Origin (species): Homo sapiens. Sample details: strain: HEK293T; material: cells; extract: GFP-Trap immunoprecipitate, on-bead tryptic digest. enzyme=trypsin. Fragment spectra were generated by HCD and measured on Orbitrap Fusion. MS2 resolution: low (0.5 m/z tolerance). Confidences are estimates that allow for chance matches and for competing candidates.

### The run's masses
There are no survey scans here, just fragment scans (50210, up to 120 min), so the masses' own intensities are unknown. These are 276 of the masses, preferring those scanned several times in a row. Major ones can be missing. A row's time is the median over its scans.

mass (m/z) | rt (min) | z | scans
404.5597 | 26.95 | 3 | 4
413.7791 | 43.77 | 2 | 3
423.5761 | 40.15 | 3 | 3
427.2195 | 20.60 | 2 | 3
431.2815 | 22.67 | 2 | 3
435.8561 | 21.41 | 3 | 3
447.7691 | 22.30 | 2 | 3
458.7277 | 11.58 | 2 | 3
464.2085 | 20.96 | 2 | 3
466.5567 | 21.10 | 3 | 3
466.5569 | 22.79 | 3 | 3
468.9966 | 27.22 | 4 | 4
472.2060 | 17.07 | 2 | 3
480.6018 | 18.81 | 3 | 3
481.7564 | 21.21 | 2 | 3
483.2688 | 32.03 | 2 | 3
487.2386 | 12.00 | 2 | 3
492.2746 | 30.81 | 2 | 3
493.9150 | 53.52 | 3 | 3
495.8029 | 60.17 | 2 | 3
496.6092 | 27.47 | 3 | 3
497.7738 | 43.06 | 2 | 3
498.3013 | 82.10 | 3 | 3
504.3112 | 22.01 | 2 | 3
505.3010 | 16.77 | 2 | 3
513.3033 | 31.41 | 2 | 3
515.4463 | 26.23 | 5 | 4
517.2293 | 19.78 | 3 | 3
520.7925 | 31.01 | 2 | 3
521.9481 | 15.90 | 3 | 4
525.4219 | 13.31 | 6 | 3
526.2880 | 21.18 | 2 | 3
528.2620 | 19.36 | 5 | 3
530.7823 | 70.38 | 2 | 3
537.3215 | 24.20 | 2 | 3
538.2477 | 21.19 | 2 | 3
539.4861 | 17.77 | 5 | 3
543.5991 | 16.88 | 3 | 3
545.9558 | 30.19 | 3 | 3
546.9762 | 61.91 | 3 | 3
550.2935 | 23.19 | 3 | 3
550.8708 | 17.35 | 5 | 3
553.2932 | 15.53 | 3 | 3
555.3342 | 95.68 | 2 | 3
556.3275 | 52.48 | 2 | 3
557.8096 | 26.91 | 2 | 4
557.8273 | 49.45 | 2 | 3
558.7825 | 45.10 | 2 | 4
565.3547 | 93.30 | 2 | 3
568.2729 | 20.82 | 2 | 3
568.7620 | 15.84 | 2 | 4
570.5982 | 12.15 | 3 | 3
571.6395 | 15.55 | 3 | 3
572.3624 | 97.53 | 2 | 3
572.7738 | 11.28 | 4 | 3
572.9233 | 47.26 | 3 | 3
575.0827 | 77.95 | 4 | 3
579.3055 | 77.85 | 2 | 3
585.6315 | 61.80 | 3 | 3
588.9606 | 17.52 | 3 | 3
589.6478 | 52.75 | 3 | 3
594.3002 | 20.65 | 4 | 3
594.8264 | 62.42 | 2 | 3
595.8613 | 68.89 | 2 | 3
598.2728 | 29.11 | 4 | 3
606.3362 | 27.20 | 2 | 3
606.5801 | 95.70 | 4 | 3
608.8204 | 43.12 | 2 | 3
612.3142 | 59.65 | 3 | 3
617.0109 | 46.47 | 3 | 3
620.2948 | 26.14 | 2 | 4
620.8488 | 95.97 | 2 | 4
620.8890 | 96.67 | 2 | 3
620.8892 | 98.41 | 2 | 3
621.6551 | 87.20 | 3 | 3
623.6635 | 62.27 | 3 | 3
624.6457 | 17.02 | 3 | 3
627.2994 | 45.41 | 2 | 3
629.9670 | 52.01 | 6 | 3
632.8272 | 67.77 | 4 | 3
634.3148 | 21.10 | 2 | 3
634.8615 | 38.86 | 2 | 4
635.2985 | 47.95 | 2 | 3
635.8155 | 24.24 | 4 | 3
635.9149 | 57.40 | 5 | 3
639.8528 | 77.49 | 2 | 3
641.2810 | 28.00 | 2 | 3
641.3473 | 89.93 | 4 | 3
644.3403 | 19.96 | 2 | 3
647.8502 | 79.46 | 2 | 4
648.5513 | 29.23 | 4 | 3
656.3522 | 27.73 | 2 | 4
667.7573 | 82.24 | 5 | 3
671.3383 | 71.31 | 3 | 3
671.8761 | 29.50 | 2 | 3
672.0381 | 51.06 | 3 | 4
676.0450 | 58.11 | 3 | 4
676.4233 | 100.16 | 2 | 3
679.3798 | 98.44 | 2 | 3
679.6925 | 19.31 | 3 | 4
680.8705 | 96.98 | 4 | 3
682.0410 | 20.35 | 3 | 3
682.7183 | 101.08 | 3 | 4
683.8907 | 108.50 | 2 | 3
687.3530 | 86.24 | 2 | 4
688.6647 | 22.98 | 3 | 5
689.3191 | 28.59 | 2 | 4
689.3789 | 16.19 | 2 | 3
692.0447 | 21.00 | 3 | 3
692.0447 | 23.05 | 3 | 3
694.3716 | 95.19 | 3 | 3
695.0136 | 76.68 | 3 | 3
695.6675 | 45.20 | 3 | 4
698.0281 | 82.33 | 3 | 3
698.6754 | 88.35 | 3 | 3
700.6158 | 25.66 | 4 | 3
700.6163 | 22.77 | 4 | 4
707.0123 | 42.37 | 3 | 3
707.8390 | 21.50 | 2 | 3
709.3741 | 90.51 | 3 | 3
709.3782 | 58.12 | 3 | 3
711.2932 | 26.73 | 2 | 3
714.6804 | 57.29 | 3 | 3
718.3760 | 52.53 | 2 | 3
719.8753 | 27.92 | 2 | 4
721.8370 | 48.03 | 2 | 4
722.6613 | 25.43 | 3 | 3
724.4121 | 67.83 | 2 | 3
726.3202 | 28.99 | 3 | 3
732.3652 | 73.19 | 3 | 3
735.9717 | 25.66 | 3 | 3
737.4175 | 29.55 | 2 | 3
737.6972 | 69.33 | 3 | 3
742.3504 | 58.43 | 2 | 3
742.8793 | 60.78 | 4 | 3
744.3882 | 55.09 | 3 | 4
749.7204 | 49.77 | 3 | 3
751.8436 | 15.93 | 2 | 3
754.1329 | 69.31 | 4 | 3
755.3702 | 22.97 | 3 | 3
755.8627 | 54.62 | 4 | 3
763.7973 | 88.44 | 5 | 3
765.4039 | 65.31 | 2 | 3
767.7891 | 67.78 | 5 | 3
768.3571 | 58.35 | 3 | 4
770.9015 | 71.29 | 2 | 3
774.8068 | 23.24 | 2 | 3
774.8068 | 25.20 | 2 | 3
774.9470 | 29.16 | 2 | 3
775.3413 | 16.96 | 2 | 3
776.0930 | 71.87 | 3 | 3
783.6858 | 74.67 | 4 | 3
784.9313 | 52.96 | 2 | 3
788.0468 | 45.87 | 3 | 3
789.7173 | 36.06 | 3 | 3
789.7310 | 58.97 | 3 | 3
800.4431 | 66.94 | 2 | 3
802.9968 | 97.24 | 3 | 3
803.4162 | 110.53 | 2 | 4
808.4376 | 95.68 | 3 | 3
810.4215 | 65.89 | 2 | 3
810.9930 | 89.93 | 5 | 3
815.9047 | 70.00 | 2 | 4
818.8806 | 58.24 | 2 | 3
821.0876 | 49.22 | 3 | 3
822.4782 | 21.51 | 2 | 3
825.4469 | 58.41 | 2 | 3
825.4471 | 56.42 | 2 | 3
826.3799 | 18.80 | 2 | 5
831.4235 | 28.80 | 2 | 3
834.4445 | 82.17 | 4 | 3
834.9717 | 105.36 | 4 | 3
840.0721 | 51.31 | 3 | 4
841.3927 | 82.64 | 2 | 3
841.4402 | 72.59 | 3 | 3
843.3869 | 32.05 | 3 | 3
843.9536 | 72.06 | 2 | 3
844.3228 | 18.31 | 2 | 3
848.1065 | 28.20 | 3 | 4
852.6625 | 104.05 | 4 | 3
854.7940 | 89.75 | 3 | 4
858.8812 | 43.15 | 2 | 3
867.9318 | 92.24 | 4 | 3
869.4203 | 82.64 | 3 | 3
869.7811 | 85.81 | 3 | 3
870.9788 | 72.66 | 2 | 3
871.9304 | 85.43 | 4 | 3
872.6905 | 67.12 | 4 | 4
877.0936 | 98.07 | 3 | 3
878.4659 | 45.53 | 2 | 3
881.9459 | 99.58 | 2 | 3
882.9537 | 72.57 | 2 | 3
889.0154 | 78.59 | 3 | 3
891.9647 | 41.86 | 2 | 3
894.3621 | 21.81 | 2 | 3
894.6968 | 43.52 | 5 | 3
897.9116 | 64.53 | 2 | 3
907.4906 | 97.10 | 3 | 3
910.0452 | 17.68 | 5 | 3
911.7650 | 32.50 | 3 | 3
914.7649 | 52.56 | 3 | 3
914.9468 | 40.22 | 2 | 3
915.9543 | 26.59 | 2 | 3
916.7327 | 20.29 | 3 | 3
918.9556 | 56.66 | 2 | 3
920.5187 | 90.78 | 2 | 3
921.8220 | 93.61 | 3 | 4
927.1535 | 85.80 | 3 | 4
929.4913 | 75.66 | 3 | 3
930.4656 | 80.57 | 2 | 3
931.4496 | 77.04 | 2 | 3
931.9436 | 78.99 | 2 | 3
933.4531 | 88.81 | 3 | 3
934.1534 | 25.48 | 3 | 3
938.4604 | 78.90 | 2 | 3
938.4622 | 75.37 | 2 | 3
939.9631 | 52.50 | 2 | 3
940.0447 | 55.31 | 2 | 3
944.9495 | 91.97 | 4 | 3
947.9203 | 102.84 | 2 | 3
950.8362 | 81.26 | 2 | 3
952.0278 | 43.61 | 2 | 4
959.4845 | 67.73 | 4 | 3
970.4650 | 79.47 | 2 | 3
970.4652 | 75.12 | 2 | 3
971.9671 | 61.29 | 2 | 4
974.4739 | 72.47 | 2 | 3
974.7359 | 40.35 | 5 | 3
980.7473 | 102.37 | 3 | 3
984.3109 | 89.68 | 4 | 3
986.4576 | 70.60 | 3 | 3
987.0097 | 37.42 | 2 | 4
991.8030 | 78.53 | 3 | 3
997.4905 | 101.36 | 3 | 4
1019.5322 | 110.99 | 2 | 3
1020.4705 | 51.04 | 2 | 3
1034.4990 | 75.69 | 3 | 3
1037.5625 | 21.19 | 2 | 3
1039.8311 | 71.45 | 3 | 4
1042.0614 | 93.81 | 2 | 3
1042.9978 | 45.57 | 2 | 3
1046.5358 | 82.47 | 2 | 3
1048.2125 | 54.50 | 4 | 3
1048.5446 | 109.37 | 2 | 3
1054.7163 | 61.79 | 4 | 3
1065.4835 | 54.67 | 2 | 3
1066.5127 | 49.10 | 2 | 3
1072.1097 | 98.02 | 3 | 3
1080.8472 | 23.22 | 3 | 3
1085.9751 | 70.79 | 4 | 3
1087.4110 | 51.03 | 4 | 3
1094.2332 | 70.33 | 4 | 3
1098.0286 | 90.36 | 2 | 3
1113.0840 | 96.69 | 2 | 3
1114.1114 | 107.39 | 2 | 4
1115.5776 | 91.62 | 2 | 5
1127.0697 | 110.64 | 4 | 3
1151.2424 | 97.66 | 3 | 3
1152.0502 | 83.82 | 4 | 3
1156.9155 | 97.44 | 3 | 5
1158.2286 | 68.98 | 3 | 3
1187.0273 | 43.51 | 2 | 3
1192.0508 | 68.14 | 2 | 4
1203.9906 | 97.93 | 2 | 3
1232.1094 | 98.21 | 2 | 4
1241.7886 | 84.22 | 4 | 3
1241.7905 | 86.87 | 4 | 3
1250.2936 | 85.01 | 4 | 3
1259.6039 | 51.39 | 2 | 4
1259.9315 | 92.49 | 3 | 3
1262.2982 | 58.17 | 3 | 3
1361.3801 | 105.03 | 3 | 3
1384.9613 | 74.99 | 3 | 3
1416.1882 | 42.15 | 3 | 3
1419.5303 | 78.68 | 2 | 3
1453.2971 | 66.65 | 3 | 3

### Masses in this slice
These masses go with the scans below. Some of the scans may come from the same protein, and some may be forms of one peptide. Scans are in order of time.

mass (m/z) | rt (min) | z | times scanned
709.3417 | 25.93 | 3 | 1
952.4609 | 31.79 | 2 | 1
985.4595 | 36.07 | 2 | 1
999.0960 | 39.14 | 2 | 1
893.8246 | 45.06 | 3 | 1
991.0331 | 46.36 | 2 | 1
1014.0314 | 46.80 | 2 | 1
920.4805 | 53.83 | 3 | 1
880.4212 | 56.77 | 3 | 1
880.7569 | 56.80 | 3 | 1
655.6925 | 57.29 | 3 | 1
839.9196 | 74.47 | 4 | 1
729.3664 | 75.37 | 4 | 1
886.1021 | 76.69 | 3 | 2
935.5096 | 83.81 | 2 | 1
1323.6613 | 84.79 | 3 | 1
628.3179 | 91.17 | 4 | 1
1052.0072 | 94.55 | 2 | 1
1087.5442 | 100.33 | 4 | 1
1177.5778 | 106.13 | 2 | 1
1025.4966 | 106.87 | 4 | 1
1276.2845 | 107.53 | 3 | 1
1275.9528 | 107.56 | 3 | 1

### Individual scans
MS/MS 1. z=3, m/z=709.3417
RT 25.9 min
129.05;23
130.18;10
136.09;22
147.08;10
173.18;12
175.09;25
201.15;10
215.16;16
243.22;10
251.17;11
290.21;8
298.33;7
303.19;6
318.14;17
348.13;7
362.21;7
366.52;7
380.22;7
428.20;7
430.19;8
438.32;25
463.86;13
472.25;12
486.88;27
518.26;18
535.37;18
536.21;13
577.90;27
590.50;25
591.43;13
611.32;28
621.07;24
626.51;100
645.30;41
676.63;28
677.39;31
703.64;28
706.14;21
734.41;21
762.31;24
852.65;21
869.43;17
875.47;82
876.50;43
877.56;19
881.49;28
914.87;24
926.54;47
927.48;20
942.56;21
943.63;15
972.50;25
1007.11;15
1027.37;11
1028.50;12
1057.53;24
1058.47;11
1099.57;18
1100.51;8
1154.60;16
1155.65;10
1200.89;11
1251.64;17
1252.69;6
Identified fragments:
| m/z | ion |
|---|---|
| 175.09 | y1 +R |
| 303.19 | y2 +K |
| 611.32 | y5 +GNH |
| 869.43 | y7 +EE |
| 926.54 | y8 +G |
| 463.86 | y8²⁺ |
| 1057.53 | y9 +M |
| 1154.60 | y10 +P |
| 577.90 | y10²⁺ |
| 1251.64 | y11 +P |
| 626.51 | y11²⁺ |
| 590.50 | y15³⁺ |
| 942.56 | y16²⁺ +D |
| 1007.11 | y17²⁺ +E |
| 243.22 | b2 +LE |
| 875.47 | b7 |
| 438.32 | b7²⁺ |
| 972.50 | b8 +P |
| 486.88 | b8²⁺ |
| 535.37 | b9²⁺ +P |
| 215.16 | a2 |
| 703.64 | parent-H2O³⁺ |
| 876.50 | b7 iso1 |
| 927.48 | y8 iso1 |
| 1058.47 | y9 iso1 |
| 1155.65 | y10 iso1 |
| 1252.69 | y11 iso1 |
Best hit: LEDFRVDPPMGEEGNHKR
Confidence in the match: 0.99
Source protein: La-related protein 1 (LARP1, Q6PKG0)

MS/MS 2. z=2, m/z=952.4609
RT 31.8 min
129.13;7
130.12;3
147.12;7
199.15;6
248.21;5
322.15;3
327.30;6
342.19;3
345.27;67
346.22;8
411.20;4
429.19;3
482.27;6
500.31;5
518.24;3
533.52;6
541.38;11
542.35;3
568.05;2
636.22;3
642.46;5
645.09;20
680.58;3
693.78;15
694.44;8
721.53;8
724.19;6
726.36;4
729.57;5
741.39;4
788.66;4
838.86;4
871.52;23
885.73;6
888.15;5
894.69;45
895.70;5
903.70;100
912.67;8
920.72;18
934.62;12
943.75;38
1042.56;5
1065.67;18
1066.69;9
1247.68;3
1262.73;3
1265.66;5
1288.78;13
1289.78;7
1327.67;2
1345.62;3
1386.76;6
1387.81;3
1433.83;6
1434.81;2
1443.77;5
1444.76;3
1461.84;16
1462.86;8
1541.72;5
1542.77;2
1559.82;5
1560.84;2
Identified fragments:
| m/z | ion |
|---|---|
| 147.12 | y1 +K |
| 248.21 | y2 +T |
| 345.27 | y3 +P |
| 541.38 | y5 +PV |
| 642.46 | y6 +T |
| 1065.67 | y10 |
| 1386.76 | y13 +PGS(+79.97) |
| 693.78 | y13²⁺ |
| 729.57 | y14²⁺ +A |
| 888.15 | y17²⁺ +TES |
| 518.24 | b5 |
| 1262.73 | b12 |
| 1559.82 | b15 +TPV |
| 129.13 | y1-H2O |
| 327.30 | y3-H2O |
| 568.05 | y11-H3PO4²⁺ |
| 1288.78 | y13-H3PO4 |
| 645.09 | y13-H3PO4²⁺ |
| 680.58 | y14-H3PO4²⁺ |
| 788.66 | y16-H3PO4²⁺ |
| 342.19 | b3-H2O |
| 429.19 | b4-H2O |
| 500.31 | b5-H2O |
| 1265.66 | b13-H3PO4 |
| 1345.62 | b13-H2O |
| 1443.77 | b14-NH3 |
| 1461.84 | b15-H3PO4 |
| 1541.72 | b15-H2O |
| 903.70 | parent-H3PO4²⁺ |
| 943.75 | parent-H2O²⁺ |
| 542.35 | y5 iso1 |
| 1066.69 | y10 iso1 |
| 1387.81 | y13 iso1 |
| 1444.76 | b14-NH3 iso1 |
| 1462.86 | b15-H3PO4 iso1 |
| 1560.84 | b15 iso1 |
Best hit: ETESAPGS(+79.97)PRAVTPVPTK
Confidence in the match: 0.98
Source protein: La-related protein 1 (LARP1, Q6PKG0)

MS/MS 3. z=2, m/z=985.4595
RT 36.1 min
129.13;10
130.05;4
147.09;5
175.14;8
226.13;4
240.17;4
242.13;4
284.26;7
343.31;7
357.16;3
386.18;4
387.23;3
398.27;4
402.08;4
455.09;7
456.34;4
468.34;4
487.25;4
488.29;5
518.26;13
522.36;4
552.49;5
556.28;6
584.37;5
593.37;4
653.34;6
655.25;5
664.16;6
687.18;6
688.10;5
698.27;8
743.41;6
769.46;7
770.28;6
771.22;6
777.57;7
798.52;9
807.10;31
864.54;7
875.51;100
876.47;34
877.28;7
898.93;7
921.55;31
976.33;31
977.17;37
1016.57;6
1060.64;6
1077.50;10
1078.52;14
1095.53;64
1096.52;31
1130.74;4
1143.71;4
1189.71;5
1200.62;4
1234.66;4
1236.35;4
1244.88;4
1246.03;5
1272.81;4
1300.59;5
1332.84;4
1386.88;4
Relative to scan 1, the neutral mass is about 156.10 Da lighter. The peaks in common include scan 1's b7. Shifted by that mass, divided by the ion's charge: scan 1's y2 to 147.09 (y1 here), y5 to 455.09 (y4 here), y11 to 1095.53 (y10 here), y16²⁺ to 864.54 (y15²⁺ here).
Identified fragments:
| m/z | ion |
|---|---|
| 147.09 | y1 +K |
| 284.26 | y2 +H |
| 398.27 | y3 +N |
| 455.09 | y4 +G |
| 584.37 | y5 +E |
| 1095.53 | y10 |
| 807.10 | y14²⁺ |
| 864.54 | y15²⁺ +D |
| 875.51 | b7 |
| 1200.62 | b10 +PPM |
| 1386.88 | b12 +GE |
| 129.13 | y1-H2O |
| 1077.50 | y10-H2O |
| 1078.52 | y10-NH3 |
| 487.25 | b4-H2O |
| 743.41 | b6-NH3 |
| 976.33 | parent-H2O²⁺ |
| 876.47 | b7 iso1 |
| 1096.52 | y10 iso1 |
Best hit: LEDFRVDPPMGEEGNHK
Confidence in the match: 0.99
Source protein: La-related protein 1 (LARP1, Q6PKG0)

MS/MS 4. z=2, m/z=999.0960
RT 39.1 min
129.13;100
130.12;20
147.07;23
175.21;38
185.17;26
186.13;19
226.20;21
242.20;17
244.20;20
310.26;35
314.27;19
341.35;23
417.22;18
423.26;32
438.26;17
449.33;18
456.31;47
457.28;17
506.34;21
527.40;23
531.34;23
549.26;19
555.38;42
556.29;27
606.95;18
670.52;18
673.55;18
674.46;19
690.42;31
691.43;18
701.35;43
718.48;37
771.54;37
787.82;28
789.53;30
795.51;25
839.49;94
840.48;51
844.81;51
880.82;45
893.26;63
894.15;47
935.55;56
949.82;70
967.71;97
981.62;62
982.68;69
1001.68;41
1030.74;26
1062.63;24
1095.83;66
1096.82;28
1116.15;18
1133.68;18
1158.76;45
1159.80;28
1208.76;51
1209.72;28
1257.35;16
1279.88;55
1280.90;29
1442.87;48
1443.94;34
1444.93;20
Identified fragments:
| m/z | ion |
|---|---|
| 147.07 | y1 +K |
| 310.26 | y2 +Y |
| 423.26 | y3 +L |
| 839.49 | y7 |
| 967.71 | y8 +K |
| 1095.83 | y9 +K |
| 1208.76 | y10 +L |
| 1279.88 | y11 +A |
| 1442.87 | y12 +Y |
| 893.26 | y15²⁺ +KDV |
| 949.82 | y16²⁺ +L |
| 341.35 | b3 +VLK |
| 456.31 | b4 +D |
| 555.38 | b5 +V |
| 718.48 | b6 +Y |
| 789.53 | b7 +A |
| 1030.74 | b9 +LK |
| 1158.76 | b10 +K |
| 129.13 | y1-H2O |
| 438.26 | b4-H2O |
| 185.17 | a2 |
| 527.40 | a5 |
| 690.42 | a6 |
| 771.54 | y13²⁺ or b7-H2O |
| 457.28 | b4 iso1 |
| 840.48 | y7 iso1 |
| 1096.82 | y9 iso1 |
| 1159.80 | b10 iso1 |
| 1209.72 | y10 iso1 |
| 1280.90 | y11 iso1 |
| 1443.94 | y12 iso1 |
Best hit: VLKDVYALKKPYGVLYK
Confidence in the match: 0.99
Source protein: Ribosome production factor 2 homolog (RPF2, Q9H7B2)

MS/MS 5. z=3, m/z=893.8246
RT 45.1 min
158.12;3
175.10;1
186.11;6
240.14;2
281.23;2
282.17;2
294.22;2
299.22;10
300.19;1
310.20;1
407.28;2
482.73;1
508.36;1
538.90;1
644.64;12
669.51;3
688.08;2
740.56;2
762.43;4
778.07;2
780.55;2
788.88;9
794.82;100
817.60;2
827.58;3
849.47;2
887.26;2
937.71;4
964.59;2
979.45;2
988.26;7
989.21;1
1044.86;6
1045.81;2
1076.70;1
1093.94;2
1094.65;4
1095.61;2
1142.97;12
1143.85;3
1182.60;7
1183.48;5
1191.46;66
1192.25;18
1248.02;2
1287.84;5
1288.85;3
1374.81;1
Identified fragments:
| m/z | ion |
|---|---|
| 669.51 | y6 |
| 740.56 | y7 +A |
| 827.58 | y8 +S |
| 964.59 | y9 +H |
| 887.26 | y17²⁺ |
| 937.71 | y18²⁺ +T |
| 988.26 | y19²⁺ +T |
| 1044.86 | y20²⁺ +L |
| 1142.97 | y22²⁺ +PV |
| 762.43 | y22³⁺ |
| 1191.46 | y23²⁺ +P |
| 794.82 | y23³⁺ |
| 186.11 | b2 +NA |
| 299.22 | b3 +L |
| 281.23 | b3-H2O |
| 282.17 | b3-NH3 |
| 849.47 | b17-H2O²⁺ |
| 644.64 | y12²⁺ or b13-H2O²⁺ |
| 788.88 | y23-H2O³⁺ or y23-NH3³⁺ |
Best hit: NALPPVLTTVNGQSPPEHSAPAKVVR
Confidence in the match: 0.99
Source protein: La-related protein 1 (LARP1, Q6PKG0)

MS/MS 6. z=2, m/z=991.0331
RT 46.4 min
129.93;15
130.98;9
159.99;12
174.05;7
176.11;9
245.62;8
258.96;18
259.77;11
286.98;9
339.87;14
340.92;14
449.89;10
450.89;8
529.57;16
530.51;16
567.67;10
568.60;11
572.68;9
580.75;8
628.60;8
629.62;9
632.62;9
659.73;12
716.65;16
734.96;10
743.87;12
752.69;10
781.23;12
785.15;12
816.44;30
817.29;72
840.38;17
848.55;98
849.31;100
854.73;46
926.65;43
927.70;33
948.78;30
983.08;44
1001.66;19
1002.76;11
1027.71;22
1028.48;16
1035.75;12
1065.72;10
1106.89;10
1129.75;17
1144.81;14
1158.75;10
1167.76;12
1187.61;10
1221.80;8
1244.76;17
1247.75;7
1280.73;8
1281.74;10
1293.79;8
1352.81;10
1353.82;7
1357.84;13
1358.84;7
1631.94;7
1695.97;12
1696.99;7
Identified fragments:
| m/z | ion |
|---|---|
| 529.57 | y4 |
| 628.60 | y5 +V |
| 854.73 | y7 +PE |
| 1129.75 | y9 +M(+15.99)K |
| 1244.76 | y10 +D |
| 1357.84 | y11 +I |
| 1695.97 | y14 +PLQ |
| 848.55 | y14²⁺ |
| 1353.82 | b11 |
| 1358.84 | y11 iso1 |
| 1696.99 | y14 iso1 |
Best hit: WVPLQIDM(+15.99)KPEVPREK
Confidence in the match: 0.99
Source protein: La-related protein 1 (LARP1, Q6PKG0)

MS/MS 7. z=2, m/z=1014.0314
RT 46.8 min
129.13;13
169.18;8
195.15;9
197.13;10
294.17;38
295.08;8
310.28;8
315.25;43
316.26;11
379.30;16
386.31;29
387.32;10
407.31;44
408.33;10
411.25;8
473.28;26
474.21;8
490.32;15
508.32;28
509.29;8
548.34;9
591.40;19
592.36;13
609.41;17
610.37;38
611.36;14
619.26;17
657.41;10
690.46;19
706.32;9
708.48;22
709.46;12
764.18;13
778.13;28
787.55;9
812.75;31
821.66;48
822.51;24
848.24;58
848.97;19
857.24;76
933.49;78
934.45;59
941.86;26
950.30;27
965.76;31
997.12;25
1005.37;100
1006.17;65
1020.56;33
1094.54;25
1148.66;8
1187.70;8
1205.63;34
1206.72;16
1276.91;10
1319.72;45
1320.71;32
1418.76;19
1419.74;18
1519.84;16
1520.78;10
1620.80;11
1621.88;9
Identified fragments:
| m/z | ion |
|---|---|
| 315.25 | y3 +PAK |
| 386.31 | y4 +A |
| 473.28 | y5 +S |
| 610.37 | y6 +H |
| 933.49 | y9 +PPE |
| 1020.56 | y10 +S |
| 1148.66 | y11 +Q |
| 1205.63 | y12 +G |
| 1319.72 | y13 +N |
| 1418.76 | y14 +V |
| 1519.84 | y15 +T |
| 1620.80 | y16 +T |
| 965.76 | y19²⁺ +PVL |
| 195.15 | b2 +PP |
| 294.17 | b3 +V |
| 407.31 | b4 +L |
| 508.32 | b5 +T |
| 609.41 | b6 +T |
| 708.48 | b7 +V |
| 822.51 | b8 +N |
| 1094.54 | b11 +GQS |
| 778.13 | b15²⁺ |
| 821.66 | b16²⁺ +S |
| 857.24 | b17²⁺ +A |
| 129.13 | y1-H2O |
| 1187.70 | y12-H2O |
| 490.32 | b5-H2O |
| 591.40 | b6-H2O |
| 690.46 | b7-H2O |
| 379.30 | a4 |
| 1005.37 | parent-H2O²⁺ |
| 387.32 | y4 iso1 |
| 408.33 | b4 iso1 |
| 474.21 | y5 iso1 |
| 509.29 | b5 iso1 |
| 611.36 | y6 iso1 |
| 709.46 | b7 iso1 |
| 934.45 | y9 iso1 |
| 1206.72 | y12 iso1 |
| 1320.71 | y13 iso1 |
| 1419.74 | y14 iso1 |
| 1520.78 | y15 iso1 |
| 1621.88 | y16 iso1 |
Best hit: PPVLTTVNGQSPPEHSAPAK
Confidence in the match: 0.99
Source protein: La-related protein 1 (LARP1, Q6PKG0)

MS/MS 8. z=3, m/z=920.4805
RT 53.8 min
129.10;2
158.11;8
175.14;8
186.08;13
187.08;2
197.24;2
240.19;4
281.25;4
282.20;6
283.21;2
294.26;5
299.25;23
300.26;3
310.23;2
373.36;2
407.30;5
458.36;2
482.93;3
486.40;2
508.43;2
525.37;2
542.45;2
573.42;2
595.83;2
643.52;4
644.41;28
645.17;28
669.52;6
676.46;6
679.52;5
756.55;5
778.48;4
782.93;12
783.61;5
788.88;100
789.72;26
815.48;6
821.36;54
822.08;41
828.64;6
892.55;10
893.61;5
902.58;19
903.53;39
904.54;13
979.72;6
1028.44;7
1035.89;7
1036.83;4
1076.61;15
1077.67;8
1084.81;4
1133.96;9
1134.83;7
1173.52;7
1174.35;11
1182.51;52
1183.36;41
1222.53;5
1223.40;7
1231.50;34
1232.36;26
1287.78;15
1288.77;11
Relative to scan 5, this peptide measures about 79.97 Da heavier. The peaks in common include scan 5's b2, b3 and y6. Moved by the same mass, divided by the ion's charge: scan 5's y20²⁺ to 1084.81, y22²⁺ to 1182.51, y22³⁺ to 788.88, y23²⁺ to 1231.50, y23³⁺ to 821.36.
Identified fragments:
| m/z | ion |
|---|---|
| 175.14 | y1 +R |
| 373.36 | y3 +VV |
| 669.52 | y6 +PAK |
| 482.93 | y9²⁺ +HSA |
| 1084.81 | y20²⁺ |
| 1182.51 | y22²⁺ +PV |
| 788.88 | y22³⁺ |
| 1231.50 | y23²⁺ +P |
| 821.36 | y23³⁺ |
| 186.08 | b2 +NA |
| 299.25 | b3 +L |
| 1076.61 | y10-NH3 |
| 828.64 | y16-H3PO4²⁺ |
| 1035.89 | y20-H3PO4²⁺ |
| 281.25 | b3-H2O |
| 282.20 | b3-NH3 |
| 778.48 | a8 |
| 158.11 | a2 or y1-NH3 |
| 644.41 | y12²⁺ or b13-H2O²⁺ |
| 782.93 | y14-H2O²⁺ or y22-H2O³⁺ |
| 1133.96 | y21²⁺ or y22-H3PO4²⁺ |
| 1287.78 | y12 or y24²⁺ |
| 1077.67 | y10-NH3 iso1 |
Best hit: NALPPVLTTVNGQS(+79.97)PPEHSAPAKVVR
Confidence in the match: 0.95
Source protein: La-related protein 1 (LARP1, Q6PKG0)

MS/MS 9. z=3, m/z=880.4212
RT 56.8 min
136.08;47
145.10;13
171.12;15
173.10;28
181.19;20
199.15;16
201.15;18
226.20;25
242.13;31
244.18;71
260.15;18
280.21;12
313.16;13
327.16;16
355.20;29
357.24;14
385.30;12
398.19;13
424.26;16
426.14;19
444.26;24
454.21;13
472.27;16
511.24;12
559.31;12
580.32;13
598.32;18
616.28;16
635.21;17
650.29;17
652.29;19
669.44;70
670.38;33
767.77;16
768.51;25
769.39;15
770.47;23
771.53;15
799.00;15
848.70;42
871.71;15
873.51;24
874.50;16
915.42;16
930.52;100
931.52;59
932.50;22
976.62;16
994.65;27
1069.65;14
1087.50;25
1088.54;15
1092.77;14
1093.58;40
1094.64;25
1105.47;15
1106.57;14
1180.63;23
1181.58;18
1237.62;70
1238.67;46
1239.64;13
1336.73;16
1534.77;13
Identified fragments:
| m/z | ion |
|---|---|
| 244.18 | y2 +PK |
| 357.24 | y3 +L |
| 444.26 | y4 +S |
| 669.44 | y6 +PQ |
| 770.47 | y7 +T |
| 873.51 | y8 +C |
| 930.52 | y9 +G |
| 1093.58 | y10 +Y |
| 1180.63 | y11 +S |
| 1237.62 | y12 +G |
| 1336.73 | y13 +V |
| 1534.77 | y15 +PT |
| 767.77 | y15²⁺ |
| 173.10 | b2 +TA |
| 260.15 | b3 +S |
| 1105.47 | b12 |
| 652.29 | b14²⁺ +PT |
| 226.20 | y2-H2O |
| 994.65 | y20-H2O²⁺ |
| 242.13 | b3-H2O |
| 355.20 | b4-H2O |
| 616.28 | b7-H2O |
| 1087.50 | b12-H2O |
| 145.10 | a2 |
| 136.08 | immonium Y |
| 670.38 | y6 iso1 |
| 874.50 | y8 iso1 |
| 931.52 | y9 iso1 |
| 1088.54 | b12-H2O iso1 |
| 1094.64 | y10 iso1 |
| 1181.58 | y11 iso1 |
| 1238.67 | y12 iso1 |
Best hit: TASISSSPSEGTPTVGSYGCTPQSLPK
Confidence in the match: 0.99
Source protein: La-related protein 1 (LARP1, Q6PKG0)

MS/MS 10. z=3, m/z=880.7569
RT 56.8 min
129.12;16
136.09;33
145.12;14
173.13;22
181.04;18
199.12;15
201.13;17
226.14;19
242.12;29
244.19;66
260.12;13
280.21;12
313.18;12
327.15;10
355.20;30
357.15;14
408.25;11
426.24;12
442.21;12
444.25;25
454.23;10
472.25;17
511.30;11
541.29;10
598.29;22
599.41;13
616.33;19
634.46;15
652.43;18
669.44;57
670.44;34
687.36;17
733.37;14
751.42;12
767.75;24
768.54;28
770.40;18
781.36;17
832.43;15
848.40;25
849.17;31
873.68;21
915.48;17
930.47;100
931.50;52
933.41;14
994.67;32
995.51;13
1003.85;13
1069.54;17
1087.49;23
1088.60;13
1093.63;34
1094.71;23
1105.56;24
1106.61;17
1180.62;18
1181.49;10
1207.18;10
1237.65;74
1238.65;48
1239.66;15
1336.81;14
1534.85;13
Identified fragments:
| m/z | ion |
|---|---|
| 244.19 | y2 +PK |
| 357.15 | y3 +L |
| 444.25 | y4 +S |
| 669.44 | y6 +PQ |
| 770.40 | y7 +T |
| 930.47 | y9 +GC |
| 1093.63 | y10 +Y |
| 1180.62 | y11 +S |
| 1237.65 | y12 +G |
| 1336.81 | y13 +V |
| 1534.85 | y15 +PT |
| 1003.85 | y20²⁺ |
| 173.13 | b2 +TA |
| 260.12 | b3 +S |
| 634.46 | b7 |
| 1105.56 | b12 |
| 129.12 | y1-H2O |
| 226.14 | y2-H2O |
| 426.24 | y4-H2O |
| 994.67 | y20-H2O²⁺ |
| 242.12 | b3-H2O |
| 355.20 | b4-H2O |
| 442.21 | b5-H2O |
| 616.33 | b7-H2O |
| 1087.49 | b12-H2O |
| 145.12 | a2 |
| 652.43 | b14²⁺ or y6-NH3 |
| 136.09 | immonium Y |
| 931.50 | y9 iso1 |
| 1088.60 | b12-H2O iso1 |
| 1094.71 | y10 iso1 |
| 1106.61 | b12 iso1 |
| 1181.49 | y11 iso1 |
| 1238.65 | y12 iso1 |
Best hit: TASISSSPSEGTPTVGSYGCTPQSLPK via the M+1 peak
Confidence in the match: 0.99
Source protein: La-related protein 1 (LARP1, Q6PKG0)

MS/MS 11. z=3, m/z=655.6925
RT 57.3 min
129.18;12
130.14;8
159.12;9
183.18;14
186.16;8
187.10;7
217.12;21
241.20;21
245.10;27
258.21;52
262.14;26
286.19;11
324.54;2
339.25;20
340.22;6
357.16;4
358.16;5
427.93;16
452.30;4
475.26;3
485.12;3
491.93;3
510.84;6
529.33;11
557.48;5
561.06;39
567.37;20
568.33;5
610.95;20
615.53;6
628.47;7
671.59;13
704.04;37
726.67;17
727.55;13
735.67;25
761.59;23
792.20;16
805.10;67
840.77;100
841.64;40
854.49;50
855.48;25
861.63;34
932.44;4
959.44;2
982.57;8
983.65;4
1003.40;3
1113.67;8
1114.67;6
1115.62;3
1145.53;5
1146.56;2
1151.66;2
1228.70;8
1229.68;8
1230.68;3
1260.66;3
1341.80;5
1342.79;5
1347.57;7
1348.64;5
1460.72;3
Against scan 6, this peptide measures about 16.00 Da lighter. The peaks in common include scan 6's y4, y5 and y7. Moved by the same mass, divided by the ion's charge: that scan's y9 to 1113.67, y10 to 1228.70, y11 to 1341.80, y14²⁺ to 840.77.
Identified fragments:
| m/z | ion |
|---|---|
| 217.12 | y3²⁺ +REK |
| 529.33 | y4 +P |
| 628.47 | y5 +V |
| 854.49 | y7 +PE |
| 427.93 | y7²⁺ |
| 982.57 | y8 +K |
| 491.93 | y8²⁺ |
| 1113.67 | y9 +M |
| 557.48 | y9²⁺ |
| 1228.70 | y10 +D |
| 1341.80 | y11 +I |
| 671.59 | y11²⁺ |
| 735.67 | y12²⁺ +Q |
| 792.20 | y13²⁺ +L |
| 840.77 | y14²⁺ +P |
| 561.06 | y14³⁺ |
| 286.19 | b2 +WV |
| 129.18 | y1-H2O |
| 726.67 | y12-H2O²⁺ |
| 258.21 | a2 |
| 159.12 | immonium W |
| 855.48 | y7 iso1 |
| 1114.67 | y9 iso1 |
| 1229.68 | y10 iso1 |
| 1342.79 | y11 iso1 |
Best hit: WVPLQIDMKPEVPREK
Confidence in the match: 0.99
Source protein: La-related protein 1 (LARP1, Q6PKG0)

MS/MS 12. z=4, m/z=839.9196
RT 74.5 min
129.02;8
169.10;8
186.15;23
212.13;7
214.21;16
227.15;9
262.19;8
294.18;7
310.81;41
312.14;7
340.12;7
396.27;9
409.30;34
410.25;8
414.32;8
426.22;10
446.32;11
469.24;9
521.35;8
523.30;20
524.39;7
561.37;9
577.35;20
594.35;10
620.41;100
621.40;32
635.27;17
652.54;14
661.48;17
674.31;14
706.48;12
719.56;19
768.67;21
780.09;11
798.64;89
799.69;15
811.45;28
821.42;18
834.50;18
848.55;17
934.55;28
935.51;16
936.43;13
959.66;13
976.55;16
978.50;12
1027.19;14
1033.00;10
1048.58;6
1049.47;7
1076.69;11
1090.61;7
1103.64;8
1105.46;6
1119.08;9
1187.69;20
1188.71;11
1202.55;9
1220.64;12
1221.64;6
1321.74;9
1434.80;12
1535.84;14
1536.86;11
Identified fragments:
| m/z | ion |
|---|---|
| 426.22 | y4 |
| 523.30 | y5 +P |
| 262.19 | y5²⁺ |
| 620.41 | y6 +P |
| 310.81 | y6²⁺ |
| 719.56 | y7 +V |
| 848.55 | y8 +E |
| 976.55 | y9 +Q |
| 1090.61 | y10 +N |
| 1187.69 | y11 +P |
| 594.35 | y11²⁺ |
| 798.64 | y15²⁺ |
| 1048.58 | y28³⁺ |
| 214.21 | b2 +VN |
| 1105.46 | b9 |
| 1220.64 | b10 +D |
| 1321.74 | b11 +T |
| 661.48 | b11²⁺ |
| 1434.80 | b12 +L |
| 1535.84 | b13 +T |
| 768.67 | b13²⁺ |
| 978.50 | b17²⁺ |
| 409.30 | y4-NH3 |
| 959.66 | y9-NH3 |
| 1202.55 | b10-H2O |
| 1076.69 | b19-H2O²⁺ |
| 186.15 | a2 |
| 410.25 | y4-NH3 iso1 |
| 524.39 | y5 iso1 |
| 621.40 | y6 iso1 |
| 1188.71 | y11 iso1 |
| 1221.64 | b10 iso1 |
| 1536.86 | b13 iso1 |
Best hit: VNMISREQFDTLTPEPPVDPNQEVPPGPPR
Confidence in the match: 0.99
Source protein: La-related protein 1 (LARP1, Q6PKG0)

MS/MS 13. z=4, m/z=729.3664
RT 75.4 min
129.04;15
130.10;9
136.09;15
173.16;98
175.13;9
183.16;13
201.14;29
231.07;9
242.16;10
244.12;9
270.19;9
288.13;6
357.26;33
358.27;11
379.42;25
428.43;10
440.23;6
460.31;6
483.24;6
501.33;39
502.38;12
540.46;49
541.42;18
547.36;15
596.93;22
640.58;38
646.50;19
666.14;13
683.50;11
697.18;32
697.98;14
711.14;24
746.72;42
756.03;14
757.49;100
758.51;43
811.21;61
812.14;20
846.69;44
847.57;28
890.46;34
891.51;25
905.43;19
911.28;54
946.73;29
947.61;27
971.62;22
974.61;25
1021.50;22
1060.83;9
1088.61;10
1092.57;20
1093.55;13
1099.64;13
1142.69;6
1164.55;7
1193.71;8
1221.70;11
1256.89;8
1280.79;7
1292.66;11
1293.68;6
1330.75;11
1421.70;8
Identified fragments:
| m/z | ion |
|---|---|
| 175.13 | y1 +R |
| 746.72 | y12²⁺ |
| 811.21 | y13²⁺ +K |
| 905.43 | y15²⁺ +ST |
| 129.04 | b2 +GA |
| 242.16 | b3 +L |
| 428.43 | b4 +W |
| 1193.71 | b11 |
| 890.46 | b16²⁺ |
| 1292.66 | b23²⁺ |
| 1088.61 | b10-H2O |
| 683.50 | a7 |
| 136.09 | immonium Y |
Best hit: GALWILGEYCSTKEDIQSVM(+15.99)TEIRR
Confidence in the match: 0.99
Source protein: Coatomer subunit beta (COPB1, P53618)

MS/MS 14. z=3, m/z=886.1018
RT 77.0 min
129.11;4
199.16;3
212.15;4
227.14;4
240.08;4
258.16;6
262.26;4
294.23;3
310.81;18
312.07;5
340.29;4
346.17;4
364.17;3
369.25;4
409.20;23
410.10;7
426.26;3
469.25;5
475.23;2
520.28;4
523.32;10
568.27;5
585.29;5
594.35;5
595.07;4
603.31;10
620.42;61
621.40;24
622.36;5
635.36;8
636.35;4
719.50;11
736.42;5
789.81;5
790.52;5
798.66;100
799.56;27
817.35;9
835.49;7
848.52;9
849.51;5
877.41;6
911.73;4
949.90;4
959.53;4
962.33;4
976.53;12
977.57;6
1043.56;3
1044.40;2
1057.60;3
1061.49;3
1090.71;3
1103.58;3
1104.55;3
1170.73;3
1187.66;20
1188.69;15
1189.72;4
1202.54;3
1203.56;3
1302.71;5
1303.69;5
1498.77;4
Compared with scan 12, the neutral mass is about 700.37 Da lighter. Shared peaks include scan 12's y6²⁺, y7, y8, y9, y10, y11, y11²⁺ and y15²⁺. Shifted by that mass: scan 12's b10 to 520.28 (b4 here), b13 to 835.49 (b7 here).
Identified fragments:
| m/z | ion |
|---|---|
| 369.25 | y3 +PPR |
| 426.26 | y4 +G |
| 523.32 | y5 +P |
| 262.26 | y5²⁺ |
| 620.42 | y6 +P |
| 310.81 | y6²⁺ |
| 719.50 | y7 +V |
| 848.52 | y8 +E |
| 976.53 | y9 +Q |
| 1090.71 | y10 +N |
| 1187.66 | y11 +P |
| 594.35 | y11²⁺ |
| 1302.71 | y12 +D |
| 1498.77 | y14 +PV |
| 798.66 | y15²⁺ +P |
| 911.73 | y17²⁺ +PE |
| 258.16 | b2 +EQ |
| 520.28 | b4 +FD |
| 835.49 | b7 +TLT |
| 1061.49 | b9 +PE |
| 959.53 | y9-NH3 |
| 1170.73 | y11-NH3 |
| 240.08 | b2-H2O |
| 603.31 | b5-H2O |
| 817.35 | b7-H2O |
| 1043.56 | b9-H2O |
| 409.20 | y4-NH3 or b7-H2O²⁺ |
| 849.51 | y8 iso1 |
| 977.57 | y9 iso1 |
| 1044.40 | b9-H2O iso1 |
| 1188.69 | y11 iso1 |
Best hit: EQFDTLTPEPPVDPNQEVPPGPPR
Confidence in the match: 0.99
Source protein: La-related protein 1 (LARP1, Q6PKG0)

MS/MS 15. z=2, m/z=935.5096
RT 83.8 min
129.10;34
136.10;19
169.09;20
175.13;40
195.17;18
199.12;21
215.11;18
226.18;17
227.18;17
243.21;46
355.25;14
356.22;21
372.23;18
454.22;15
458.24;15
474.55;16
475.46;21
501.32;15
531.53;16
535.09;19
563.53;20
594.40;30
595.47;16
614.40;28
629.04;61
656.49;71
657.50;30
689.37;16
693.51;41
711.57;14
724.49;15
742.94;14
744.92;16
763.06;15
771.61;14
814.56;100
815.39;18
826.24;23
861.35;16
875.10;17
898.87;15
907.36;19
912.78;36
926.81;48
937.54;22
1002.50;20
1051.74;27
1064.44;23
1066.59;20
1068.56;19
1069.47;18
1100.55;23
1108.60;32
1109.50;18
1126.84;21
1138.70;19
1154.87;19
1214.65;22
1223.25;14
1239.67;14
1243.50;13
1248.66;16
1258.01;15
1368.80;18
Identified fragments:
| m/z | ion |
|---|---|
| 175.13 | y1 +R |
| 656.49 | y5 |
| 771.61 | y6 +D |
| 1068.56 | y9 +PSL |
| 535.09 | y9²⁺ |
| 563.53 | y10²⁺ +G |
| 629.04 | y11²⁺ +M |
| 693.51 | y12²⁺ +E |
| 814.56 | y14²⁺ +LE |
| 243.21 | b2 +IE |
| 356.22 | b3 +L |
| 614.40 | b5 +EE |
| 1214.65 | b11 |
| 1368.80 | y12-NH3 |
| 215.11 | a2 |
| 926.81 | parent-H2O²⁺ |
| 657.50 | y5 iso1 |
Best hit: IELEEMGPSLDLVLRR
Confidence in the match: 0.99
Source protein: Ribosome production factor 2 homolog (RPF2, Q9H7B2)

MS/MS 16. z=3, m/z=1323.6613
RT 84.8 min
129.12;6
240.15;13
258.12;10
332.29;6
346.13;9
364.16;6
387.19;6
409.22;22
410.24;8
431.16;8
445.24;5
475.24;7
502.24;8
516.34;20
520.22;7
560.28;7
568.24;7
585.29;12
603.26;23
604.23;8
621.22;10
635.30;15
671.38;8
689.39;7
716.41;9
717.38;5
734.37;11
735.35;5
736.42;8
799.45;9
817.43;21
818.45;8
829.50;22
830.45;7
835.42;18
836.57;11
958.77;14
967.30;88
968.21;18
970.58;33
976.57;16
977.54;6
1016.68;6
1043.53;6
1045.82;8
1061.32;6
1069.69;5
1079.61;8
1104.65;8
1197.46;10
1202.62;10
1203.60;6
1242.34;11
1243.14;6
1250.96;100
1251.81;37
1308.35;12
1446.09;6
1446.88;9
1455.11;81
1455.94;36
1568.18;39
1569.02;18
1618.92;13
Compared with scan 14, this peptide measures about 1312.68 Da heavier. Shared peaks include scan 14's b2, b4, b7 and b9. Shifted by that mass, divided by the ion's charge: scan 14's y6²⁺ to 967.30 (y18²⁺ here), y11²⁺ to 1250.96 (y23²⁺ here), y15²⁺ to 1455.11 (y27²⁺ here), y17²⁺ to 1568.18 (y29²⁺ here).
Identified fragments:
| m/z | ion |
|---|---|
| 332.29 | y3 +ANK |
| 445.24 | y4 +L |
| 516.34 | y5 +A |
| 829.50 | y8 +PTD |
| 967.30 | y18²⁺ |
| 1016.68 | y19²⁺ +V |
| 1250.96 | y23²⁺ |
| 1308.35 | y24²⁺ +D |
| 1455.11 | y27²⁺ +PPV |
| 970.58 | y27³⁺ |
| 1568.18 | y29²⁺ +PE |
| 1045.82 | y29³⁺ |
| 1079.61 | y30³⁺ +T |
| 258.12 | b2 +EQ |
| 520.22 | b4 +FD |
| 621.22 | b5 +T |
| 734.37 | b6 +L |
| 835.42 | b7 +T |
| 1061.32 | b9 +PE |
| 129.12 | y1-H2O |
| 240.15 | b2-H2O |
| 387.19 | b3-H2O |
| 502.24 | b4-H2O |
| 603.26 | b5-H2O |
| 716.41 | b6-H2O |
| 817.43 | b7-H2O |
| 1043.53 | b9-H2O |
| 604.23 | b5-H2O iso1 |
| 735.35 | b6 iso1 |
| 830.45 | y8 iso1 |
| 836.57 | b7 iso1 |
Best hit: EQFDTLTPEPPVDPNQEVPPGPPRFQQVPTDALANK
Confidence in the match: 0.90
Source protein: La-related protein 1 (LARP1, Q6PKG0)

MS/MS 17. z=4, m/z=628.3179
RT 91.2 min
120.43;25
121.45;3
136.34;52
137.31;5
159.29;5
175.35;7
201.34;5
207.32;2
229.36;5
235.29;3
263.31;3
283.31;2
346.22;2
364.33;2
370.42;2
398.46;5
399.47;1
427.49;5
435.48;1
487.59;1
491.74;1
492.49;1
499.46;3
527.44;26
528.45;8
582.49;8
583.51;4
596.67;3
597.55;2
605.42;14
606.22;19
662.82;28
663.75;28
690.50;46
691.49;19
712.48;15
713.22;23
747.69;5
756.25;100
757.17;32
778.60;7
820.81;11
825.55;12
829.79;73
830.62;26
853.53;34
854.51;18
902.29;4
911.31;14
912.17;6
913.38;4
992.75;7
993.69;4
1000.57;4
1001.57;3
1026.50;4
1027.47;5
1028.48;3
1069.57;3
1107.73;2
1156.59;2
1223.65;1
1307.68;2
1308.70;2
Identified fragments:
| m/z | ion |
|---|---|
| 175.35 | y1 +R |
| 582.49 | y4 +FFL |
| 605.42 | y9²⁺ |
| 662.82 | y10²⁺ +D |
| 712.48 | y11²⁺ +V |
| 756.25 | y12²⁺ +S |
| 911.31 | y14²⁺ +YF |
| 992.75 | y15²⁺ +Y |
| 398.46 | b3 +RQI |
| 527.44 | b4 +E |
| 690.50 | b5 +Y |
| 1000.57 | b7 +YF |
| 1069.57 | b8-H2O |
| 370.42 | a3 |
| 499.46 | a4 |
| 825.55 | a6 |
| 820.81 | b13-H2O²⁺ or y13-H2O²⁺ |
| 829.79 | y13²⁺ or b13²⁺ |
| 853.53 | b6 or y6 |
| 136.34 | immonium Y |
| 399.47 | b3 iso1 |
| 528.45 | b4 iso1 |
| 583.51 | y4 iso1 |
| 691.49 | b5 iso1 |
| 1001.57 | b7 iso1 |
Best hit: RQIEYYFSVDNLERDFFLR
Confidence in the match: 0.99
Source protein: La-related protein 1 (LARP1, Q6PKG0)

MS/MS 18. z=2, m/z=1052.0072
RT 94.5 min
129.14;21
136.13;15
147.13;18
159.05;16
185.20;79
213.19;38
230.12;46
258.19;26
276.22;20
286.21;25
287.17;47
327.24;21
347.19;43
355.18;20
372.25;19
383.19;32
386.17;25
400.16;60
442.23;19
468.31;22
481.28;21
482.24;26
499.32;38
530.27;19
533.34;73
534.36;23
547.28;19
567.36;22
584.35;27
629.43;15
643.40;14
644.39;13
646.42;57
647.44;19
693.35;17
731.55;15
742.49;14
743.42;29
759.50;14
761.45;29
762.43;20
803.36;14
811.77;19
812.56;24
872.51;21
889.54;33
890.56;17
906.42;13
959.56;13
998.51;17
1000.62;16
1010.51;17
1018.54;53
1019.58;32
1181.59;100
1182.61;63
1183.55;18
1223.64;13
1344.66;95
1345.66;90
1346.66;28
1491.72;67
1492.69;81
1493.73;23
Identified fragments:
| m/z | ion |
|---|---|
| 147.13 | y1 +K |
| 276.22 | y2 +E |
| 347.19 | y3 +A |
| 533.34 | y4 +W |
| 646.42 | y5 +L |
| 761.45 | y6 +D |
| 889.54 | y7 +Q |
| 1018.54 | y8 +E |
| 1181.59 | y9 +Y |
| 1344.66 | y10 +Y |
| 1491.72 | y11 +F |
| 213.19 | b2 +VI |
| 327.24 | b3 +N |
| 442.23 | b4 +D |
| 499.32 | b5 +G |
| 759.50 | b7 +LF |
| 129.14 | y1-H2O |
| 258.19 | y2-H2O |
| 629.43 | y5-NH3 |
| 743.42 | y6-H2O |
| 872.51 | y7-NH3 |
| 1000.62 | y8-H2O |
| 481.28 | b5-H2O |
| 482.24 | b5-NH3 |
| 742.49 | b7-NH3 |
| 185.20 | a2 |
| 584.35 | a6 |
| 731.55 | a7 |
| 136.13 | immonium Y |
| 159.05 | immonium W |
| 534.36 | y4 iso1 |
| 647.44 | y5 iso1 |
| 890.56 | y7 iso1 |
| 1019.58 | y8 iso1 |
| 1182.61 | y9 iso1 |
| 1345.66 | y10 iso1 |
Best hit: VINDGLFYYEQDLWAEK
Confidence in the match: 0.99
Source protein: La-related protein 1 (LARP1, Q6PKG0)

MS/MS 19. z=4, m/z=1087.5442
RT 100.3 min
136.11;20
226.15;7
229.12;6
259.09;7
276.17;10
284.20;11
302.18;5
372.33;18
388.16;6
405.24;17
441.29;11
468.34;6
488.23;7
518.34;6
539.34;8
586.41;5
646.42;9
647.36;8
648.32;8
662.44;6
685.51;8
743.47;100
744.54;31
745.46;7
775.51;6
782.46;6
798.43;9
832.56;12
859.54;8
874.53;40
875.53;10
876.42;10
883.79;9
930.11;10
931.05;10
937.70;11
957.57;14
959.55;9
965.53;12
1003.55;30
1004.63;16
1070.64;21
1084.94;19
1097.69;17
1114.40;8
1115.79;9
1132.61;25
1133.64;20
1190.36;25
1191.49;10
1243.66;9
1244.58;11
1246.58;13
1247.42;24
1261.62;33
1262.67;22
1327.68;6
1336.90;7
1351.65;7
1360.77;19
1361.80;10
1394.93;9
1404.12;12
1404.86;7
Identified fragments:
| m/z | ion |
|---|---|
| 276.17 | y2 +TR |
| 405.24 | y3 +E |
| 518.34 | y4 +I |
| 646.42 | y5 +Q |
| 743.47 | y6 +P |
| 372.33 | y6²⁺ |
| 874.53 | y7 +M |
| 1003.55 | y8 +E |
| 1132.61 | y9 +E |
| 1261.62 | y10 +E |
| 1360.77 | y11 +V |
| 302.18 | b3 +TSL |
| 488.23 | b5 +AD |
| 662.44 | b7 +SS |
| 775.51 | b8 +I |
| 1351.65 | b13 |
| 1190.36 | b22²⁺ |
| 1246.58 | b23²⁺ +I |
| 1115.79 | b31³⁺ |
| 1243.66 | y10-H2O |
| 1244.58 | y10-NH3 |
| 284.20 | b3-H2O |
| 136.11 | immonium Y |
| 744.54 | y6 iso1 |
| 875.53 | y7 iso1 |
| 1004.63 | y8 iso1 |
| 1262.67 | y10 iso1 |
| 1361.80 | y11 iso1 |
Best hit: TSLADSSIFDSKVTEISKENLLIGSTSYVEEEMPQIETR
Confidence in the match: 0.99
Source protein: Protein ECT2 (ECT2, Q9H8V3)

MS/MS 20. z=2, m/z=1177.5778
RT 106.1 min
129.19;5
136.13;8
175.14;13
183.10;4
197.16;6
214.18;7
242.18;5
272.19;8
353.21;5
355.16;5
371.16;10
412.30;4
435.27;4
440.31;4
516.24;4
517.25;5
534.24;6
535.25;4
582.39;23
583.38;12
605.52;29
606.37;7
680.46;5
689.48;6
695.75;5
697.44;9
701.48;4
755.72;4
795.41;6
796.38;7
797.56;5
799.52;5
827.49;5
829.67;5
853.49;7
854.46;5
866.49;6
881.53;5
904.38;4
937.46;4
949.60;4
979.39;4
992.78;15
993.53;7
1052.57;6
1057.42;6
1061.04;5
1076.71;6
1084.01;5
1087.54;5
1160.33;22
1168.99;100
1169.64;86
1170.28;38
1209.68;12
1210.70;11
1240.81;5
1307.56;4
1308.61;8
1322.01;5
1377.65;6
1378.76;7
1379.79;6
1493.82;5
Relative to scan 17, the neutral mass is about 156.10 Da lighter. The peaks in common include that scan's y1, y4, y9²⁺ and y15²⁺. Moved by the same mass: that scan's b3 to 242.18 (b2 here), b4 to 371.16 (b3 here), b5 to 534.24 (b4 here).
Identified fragments:
| m/z | ion |
|---|---|
| 175.14 | y1 +R |
| 435.27 | y3 +FL |
| 582.39 | y4 +F |
| 853.49 | y6 +RD |
| 1209.68 | y9 +NLE |
| 605.52 | y9²⁺ |
| 992.78 | y15²⁺ |
| 242.18 | b2 +QI |
| 371.16 | b3 +E |
| 534.24 | b4 +Y |
| 1493.82 | y12-NH3 |
| 353.21 | b3-H2O |
| 516.24 | b4-H2O |
| 517.25 | b4-NH3 |
| 827.49 | b6-NH3 |
| 214.18 | a2 |
| 697.44 | y5 or b5 |
| 1168.99 | parent-H2O²⁺ |
| 136.13 | immonium Y |
| 583.38 | y4 iso1 |
| 854.46 | y6 iso1 |
| 1210.70 | y9 iso1 |
Best hit: QIEYYFSVDNLERDFFLR
Confidence in the match: 0.99
Source protein: La-related protein 1 (LARP1, Q6PKG0)

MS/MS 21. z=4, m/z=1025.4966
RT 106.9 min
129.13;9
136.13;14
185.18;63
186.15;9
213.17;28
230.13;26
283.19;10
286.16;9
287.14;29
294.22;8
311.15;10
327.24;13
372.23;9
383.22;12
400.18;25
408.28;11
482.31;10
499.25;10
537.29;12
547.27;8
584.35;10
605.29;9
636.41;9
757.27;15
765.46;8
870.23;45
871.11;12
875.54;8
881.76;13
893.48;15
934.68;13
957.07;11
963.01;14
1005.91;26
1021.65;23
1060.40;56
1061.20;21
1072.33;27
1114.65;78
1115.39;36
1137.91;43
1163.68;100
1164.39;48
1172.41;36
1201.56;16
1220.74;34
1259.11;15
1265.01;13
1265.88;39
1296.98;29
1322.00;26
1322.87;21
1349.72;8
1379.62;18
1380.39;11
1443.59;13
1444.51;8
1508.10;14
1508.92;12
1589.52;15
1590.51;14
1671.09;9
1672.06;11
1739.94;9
Against scan 18, the neutral mass is about 1995.96 Da heavier. Recurring here: scan 18's b2, b3 and b5.
Identified fragments:
| m/z | ion |
|---|---|
| 294.22 | y2 +FK |
| 408.28 | y3 +N |
| 537.29 | y4 +E |
| 636.41 | y5 +V |
| 765.46 | y6 +E |
| 383.22 | y6²⁺ |
| 893.48 | y7 +Q |
| 1021.65 | y8 +K |
| 1349.72 | y11 +SQI |
| 870.23 | y14²⁺ +PEY |
| 934.68 | y15²⁺ +E |
| 1072.33 | y17²⁺ +KF |
| 1172.41 | y19²⁺ +AE |
| 1265.01 | y20²⁺ +W |
| 1322.00 | y21²⁺ +L |
| 881.76 | y21³⁺ |
| 1379.62 | y22²⁺ +D |
| 1443.59 | y23²⁺ +Q |
| 1508.10 | y24²⁺ +E |
| 1589.52 | y25²⁺ +Y |
| 1671.09 | y26²⁺ +Y |
| 1114.65 | y26³⁺ |
| 213.17 | b2 +VI |
| 327.24 | b3 +N |
| 499.25 | b5 +DG |
| 129.13 | y1-H2O |
| 482.31 | b5-NH3 |
| 1739.94 | b14-NH3 |
| 1220.74 | b20-H2O²⁺ |
| 185.18 | a2 |
| 584.35 | a6 |
| 136.13 | immonium Y |
Best hit: VINDGLFYYEQDLWAEKFEPEYSQIKQEVENFK
Confidence in the match: 0.99
Source protein: La-related protein 1 (LARP1, Q6PKG0)

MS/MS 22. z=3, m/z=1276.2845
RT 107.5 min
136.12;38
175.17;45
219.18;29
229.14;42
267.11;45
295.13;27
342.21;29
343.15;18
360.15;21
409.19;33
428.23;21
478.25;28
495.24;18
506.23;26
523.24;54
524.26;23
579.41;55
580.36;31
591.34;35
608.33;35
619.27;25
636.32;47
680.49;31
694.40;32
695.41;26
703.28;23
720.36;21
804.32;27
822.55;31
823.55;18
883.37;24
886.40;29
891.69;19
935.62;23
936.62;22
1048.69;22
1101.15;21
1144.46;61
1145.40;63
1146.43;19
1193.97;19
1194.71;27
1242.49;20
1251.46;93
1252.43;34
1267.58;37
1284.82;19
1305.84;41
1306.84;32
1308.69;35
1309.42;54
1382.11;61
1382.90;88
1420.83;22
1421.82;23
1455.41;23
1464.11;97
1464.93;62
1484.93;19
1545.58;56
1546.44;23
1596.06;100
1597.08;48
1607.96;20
Identified fragments:
| m/z | ion |
|---|---|
| 175.17 | y1 +R |
| 579.41 | y4 +YIK |
| 694.40 | y5 +D |
| 822.55 | y6 +K |
| 935.62 | y7 +L |
| 1048.69 | y8 +L |
| 1421.82 | y11 +DQ(+0.98)E |
| 1607.96 | y13 +SV |
| 1251.46 | y21²⁺ |
| 1308.69 | y22²⁺ +D |
| 1382.11 | y23²⁺ +F |
| 1464.11 | y24²⁺ +Y |
| 1545.58 | y25²⁺ +Y |
| 1596.06 | y26²⁺ +T |
| 295.13 | b2 +YM |
| 409.19 | b3 +N |
| 523.24 | b4 +N |
| 636.32 | b5 +I |
| 506.23 | b4-NH3 |
| 619.27 | b5-NH3 |
| 883.37 | b7-NH3 |
| 267.11 | a2 |
| 495.24 | a4 |
| 720.36 | b6-NH3 or b11²⁺ |
| 1101.15 | y18²⁺ or b18-H2O²⁺ |
| 1144.46 | y19²⁺ or b19-H2O²⁺ |
| 1193.97 | y20²⁺ or b20-H2O²⁺ |
| 136.12 | immonium Y |
| 524.26 | b4 iso1 |
| 823.55 | y6 iso1 |
Best hit: YMNNITYYFDNVSSTELYSVDQ(+0.98)ELLKDYIKR via the M+1 peak
Confidence in the match: 0.90
Source protein: La-related protein 1 (LARP1, Q6PKG0)

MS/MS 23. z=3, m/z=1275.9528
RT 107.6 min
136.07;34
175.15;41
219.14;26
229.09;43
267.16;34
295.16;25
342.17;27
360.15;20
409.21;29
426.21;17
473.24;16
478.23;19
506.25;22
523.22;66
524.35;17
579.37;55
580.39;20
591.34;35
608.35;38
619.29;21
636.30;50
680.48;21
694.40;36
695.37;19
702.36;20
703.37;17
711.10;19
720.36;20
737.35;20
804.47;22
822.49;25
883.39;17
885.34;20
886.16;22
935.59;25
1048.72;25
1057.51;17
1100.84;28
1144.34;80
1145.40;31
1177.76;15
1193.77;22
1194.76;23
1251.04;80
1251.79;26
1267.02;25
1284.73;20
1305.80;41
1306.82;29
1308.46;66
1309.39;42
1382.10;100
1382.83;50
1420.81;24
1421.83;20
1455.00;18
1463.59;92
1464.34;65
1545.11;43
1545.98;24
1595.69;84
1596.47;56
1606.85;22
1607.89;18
Identified fragments:
| m/z | ion |
|---|---|
| 175.15 | y1 +R |
| 579.37 | y4 +YIK |
| 694.40 | y5 +D |
| 822.49 | y6 +K |
| 935.59 | y7 +L |
| 1048.72 | y8 +L |
| 1177.76 | y9 +E |
| 1305.80 | y10 +Q |
| 1420.81 | y11 +D |
| 711.10 | y11²⁺ |
| 1606.85 | y13 +SV |
| 1057.51 | y17²⁺ |
| 1100.84 | y18²⁺ +S |
| 1144.34 | y19²⁺ +S |
| 1193.77 | y20²⁺ +V |
| 1251.04 | y21²⁺ +N |
| 1308.46 | y22²⁺ +D |
| 1382.10 | y23²⁺ +F |
| 1463.59 | y24²⁺ +Y |
| 1545.11 | y25²⁺ +Y |
| 1595.69 | y26²⁺ +T |
| 295.16 | b2 +YM |
| 409.21 | b3 +N |
| 523.22 | b4 +N |
| 636.30 | b5 +I |
| 737.35 | b6 +T |
| 506.25 | b4-NH3 |
| 619.29 | b5-NH3 |
| 883.39 | b7-NH3 |
| 1251.79 | b21-H2O²⁺ |
| 267.16 | a2 |
| 608.35 | a5 |
| 720.36 | b6-NH3 or b11²⁺ |
| 136.07 | immonium Y |
| 524.35 | b4 iso1 |
| 580.39 | y4 iso1 |
| 695.37 | y5 iso1 |
| 1306.82 | y10 iso1 |
| 1421.83 | y11 iso1 |
| 1607.89 | y13 iso1 |
Best hit: YMNNITYYFDNVSSTELYSVDQELLKDYIKR via the M+1 peak
Confidence in the match: 0.65
Not ruled out: YMNNITYYFDNVSSTELYSVDQ(+0.98)ELLKDYIKR (0.15); YMNNITYYFDN(+0.98)VSSTELYSVDQELLKDYIKR (0.15)
Source protein: La-related protein 1 (LARP1, Q6PKG0)

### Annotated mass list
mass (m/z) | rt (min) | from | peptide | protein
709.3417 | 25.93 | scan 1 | LEDFRVDPPMGEEGNHKR | LARP1
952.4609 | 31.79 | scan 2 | ETESAPGS(+79.97)PRAVTPVPTK | LARP1
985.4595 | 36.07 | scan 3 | LEDFRVDPPMGEEGNHK | LARP1
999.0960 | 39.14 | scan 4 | VLKDVYALKKPYGVLYK | RPF2
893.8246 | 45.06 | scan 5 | NALPPVLTTVNGQSPPEHSAPAKVVR | LARP1
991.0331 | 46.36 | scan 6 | WVPLQIDM(+15.99)KPEVPREK | LARP1
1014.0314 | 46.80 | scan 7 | PPVLTTVNGQSPPEHSAPAK | LARP1
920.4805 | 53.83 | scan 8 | NALPPVLTTVNGQS(+79.97)PPEHSAPAKVVR | LARP1
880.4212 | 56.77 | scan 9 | TASISSSPSEGTPTVGSYGCTPQSLPK | LARP1
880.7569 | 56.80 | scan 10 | TASISSSPSEGTPTVGSYGCTPQSLPK via the M+1 peak | LARP1
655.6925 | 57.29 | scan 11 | WVPLQIDMKPEVPREK | LARP1
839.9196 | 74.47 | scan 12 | VNMISREQFDTLTPEPPVDPNQEVPPGPPR | LARP1
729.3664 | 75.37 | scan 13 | GALWILGEYCSTKEDIQSVM(+15.99)TEIRR | COPB1
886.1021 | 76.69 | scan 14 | EQFDTLTPEPPVDPNQEVPPGPPR | LARP1
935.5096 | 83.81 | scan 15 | IELEEMGPSLDLVLRR | RPF2
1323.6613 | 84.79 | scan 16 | EQFDTLTPEPPVDPNQEVPPGPPRFQQVPTDALANK | LARP1
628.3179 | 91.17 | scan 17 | RQIEYYFSVDNLERDFFLR | LARP1
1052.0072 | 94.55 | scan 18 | VINDGLFYYEQDLWAEK | LARP1
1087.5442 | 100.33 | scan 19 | TSLADSSIFDSKVTEISKENLLIGSTSYVEEEMPQIETR | ECT2
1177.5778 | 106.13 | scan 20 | QIEYYFSVDNLERDFFLR | LARP1
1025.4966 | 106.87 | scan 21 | VINDGLFYYEQDLWAEKFEPEYSQIKQEVENFK | LARP1
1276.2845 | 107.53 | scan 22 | YMNNITYYFDNVSSTELYSVDQ(+0.98)ELLKDYIKR via the M+1 peak | LARP1
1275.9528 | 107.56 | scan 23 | YMNNITYYFDNVSSTELYSVDQELLKDYIKR via the M+1 peak (uncertain) | LARP1

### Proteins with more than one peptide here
- Scans 1, 2, 3, 5, 6, 7, 8, 9, 10, 11, 12, 14, 16, 17, 18, 20, 21, 22 and 23: 15 peptides of La-related protein 1 (LARP1, Q6PKG0). These scans cover residues 130-155, 252-267, 379-427, 514-531, 678-710, 712-753, 845-871 and 1021-1038 of its 1096 residues.
- Scans 4 and 15: 2 peptides of Ribosome production factor 2 homolog (RPF2, Q9H7B2). These scans cover residues 48-64 and 212-227 of its 306 residues.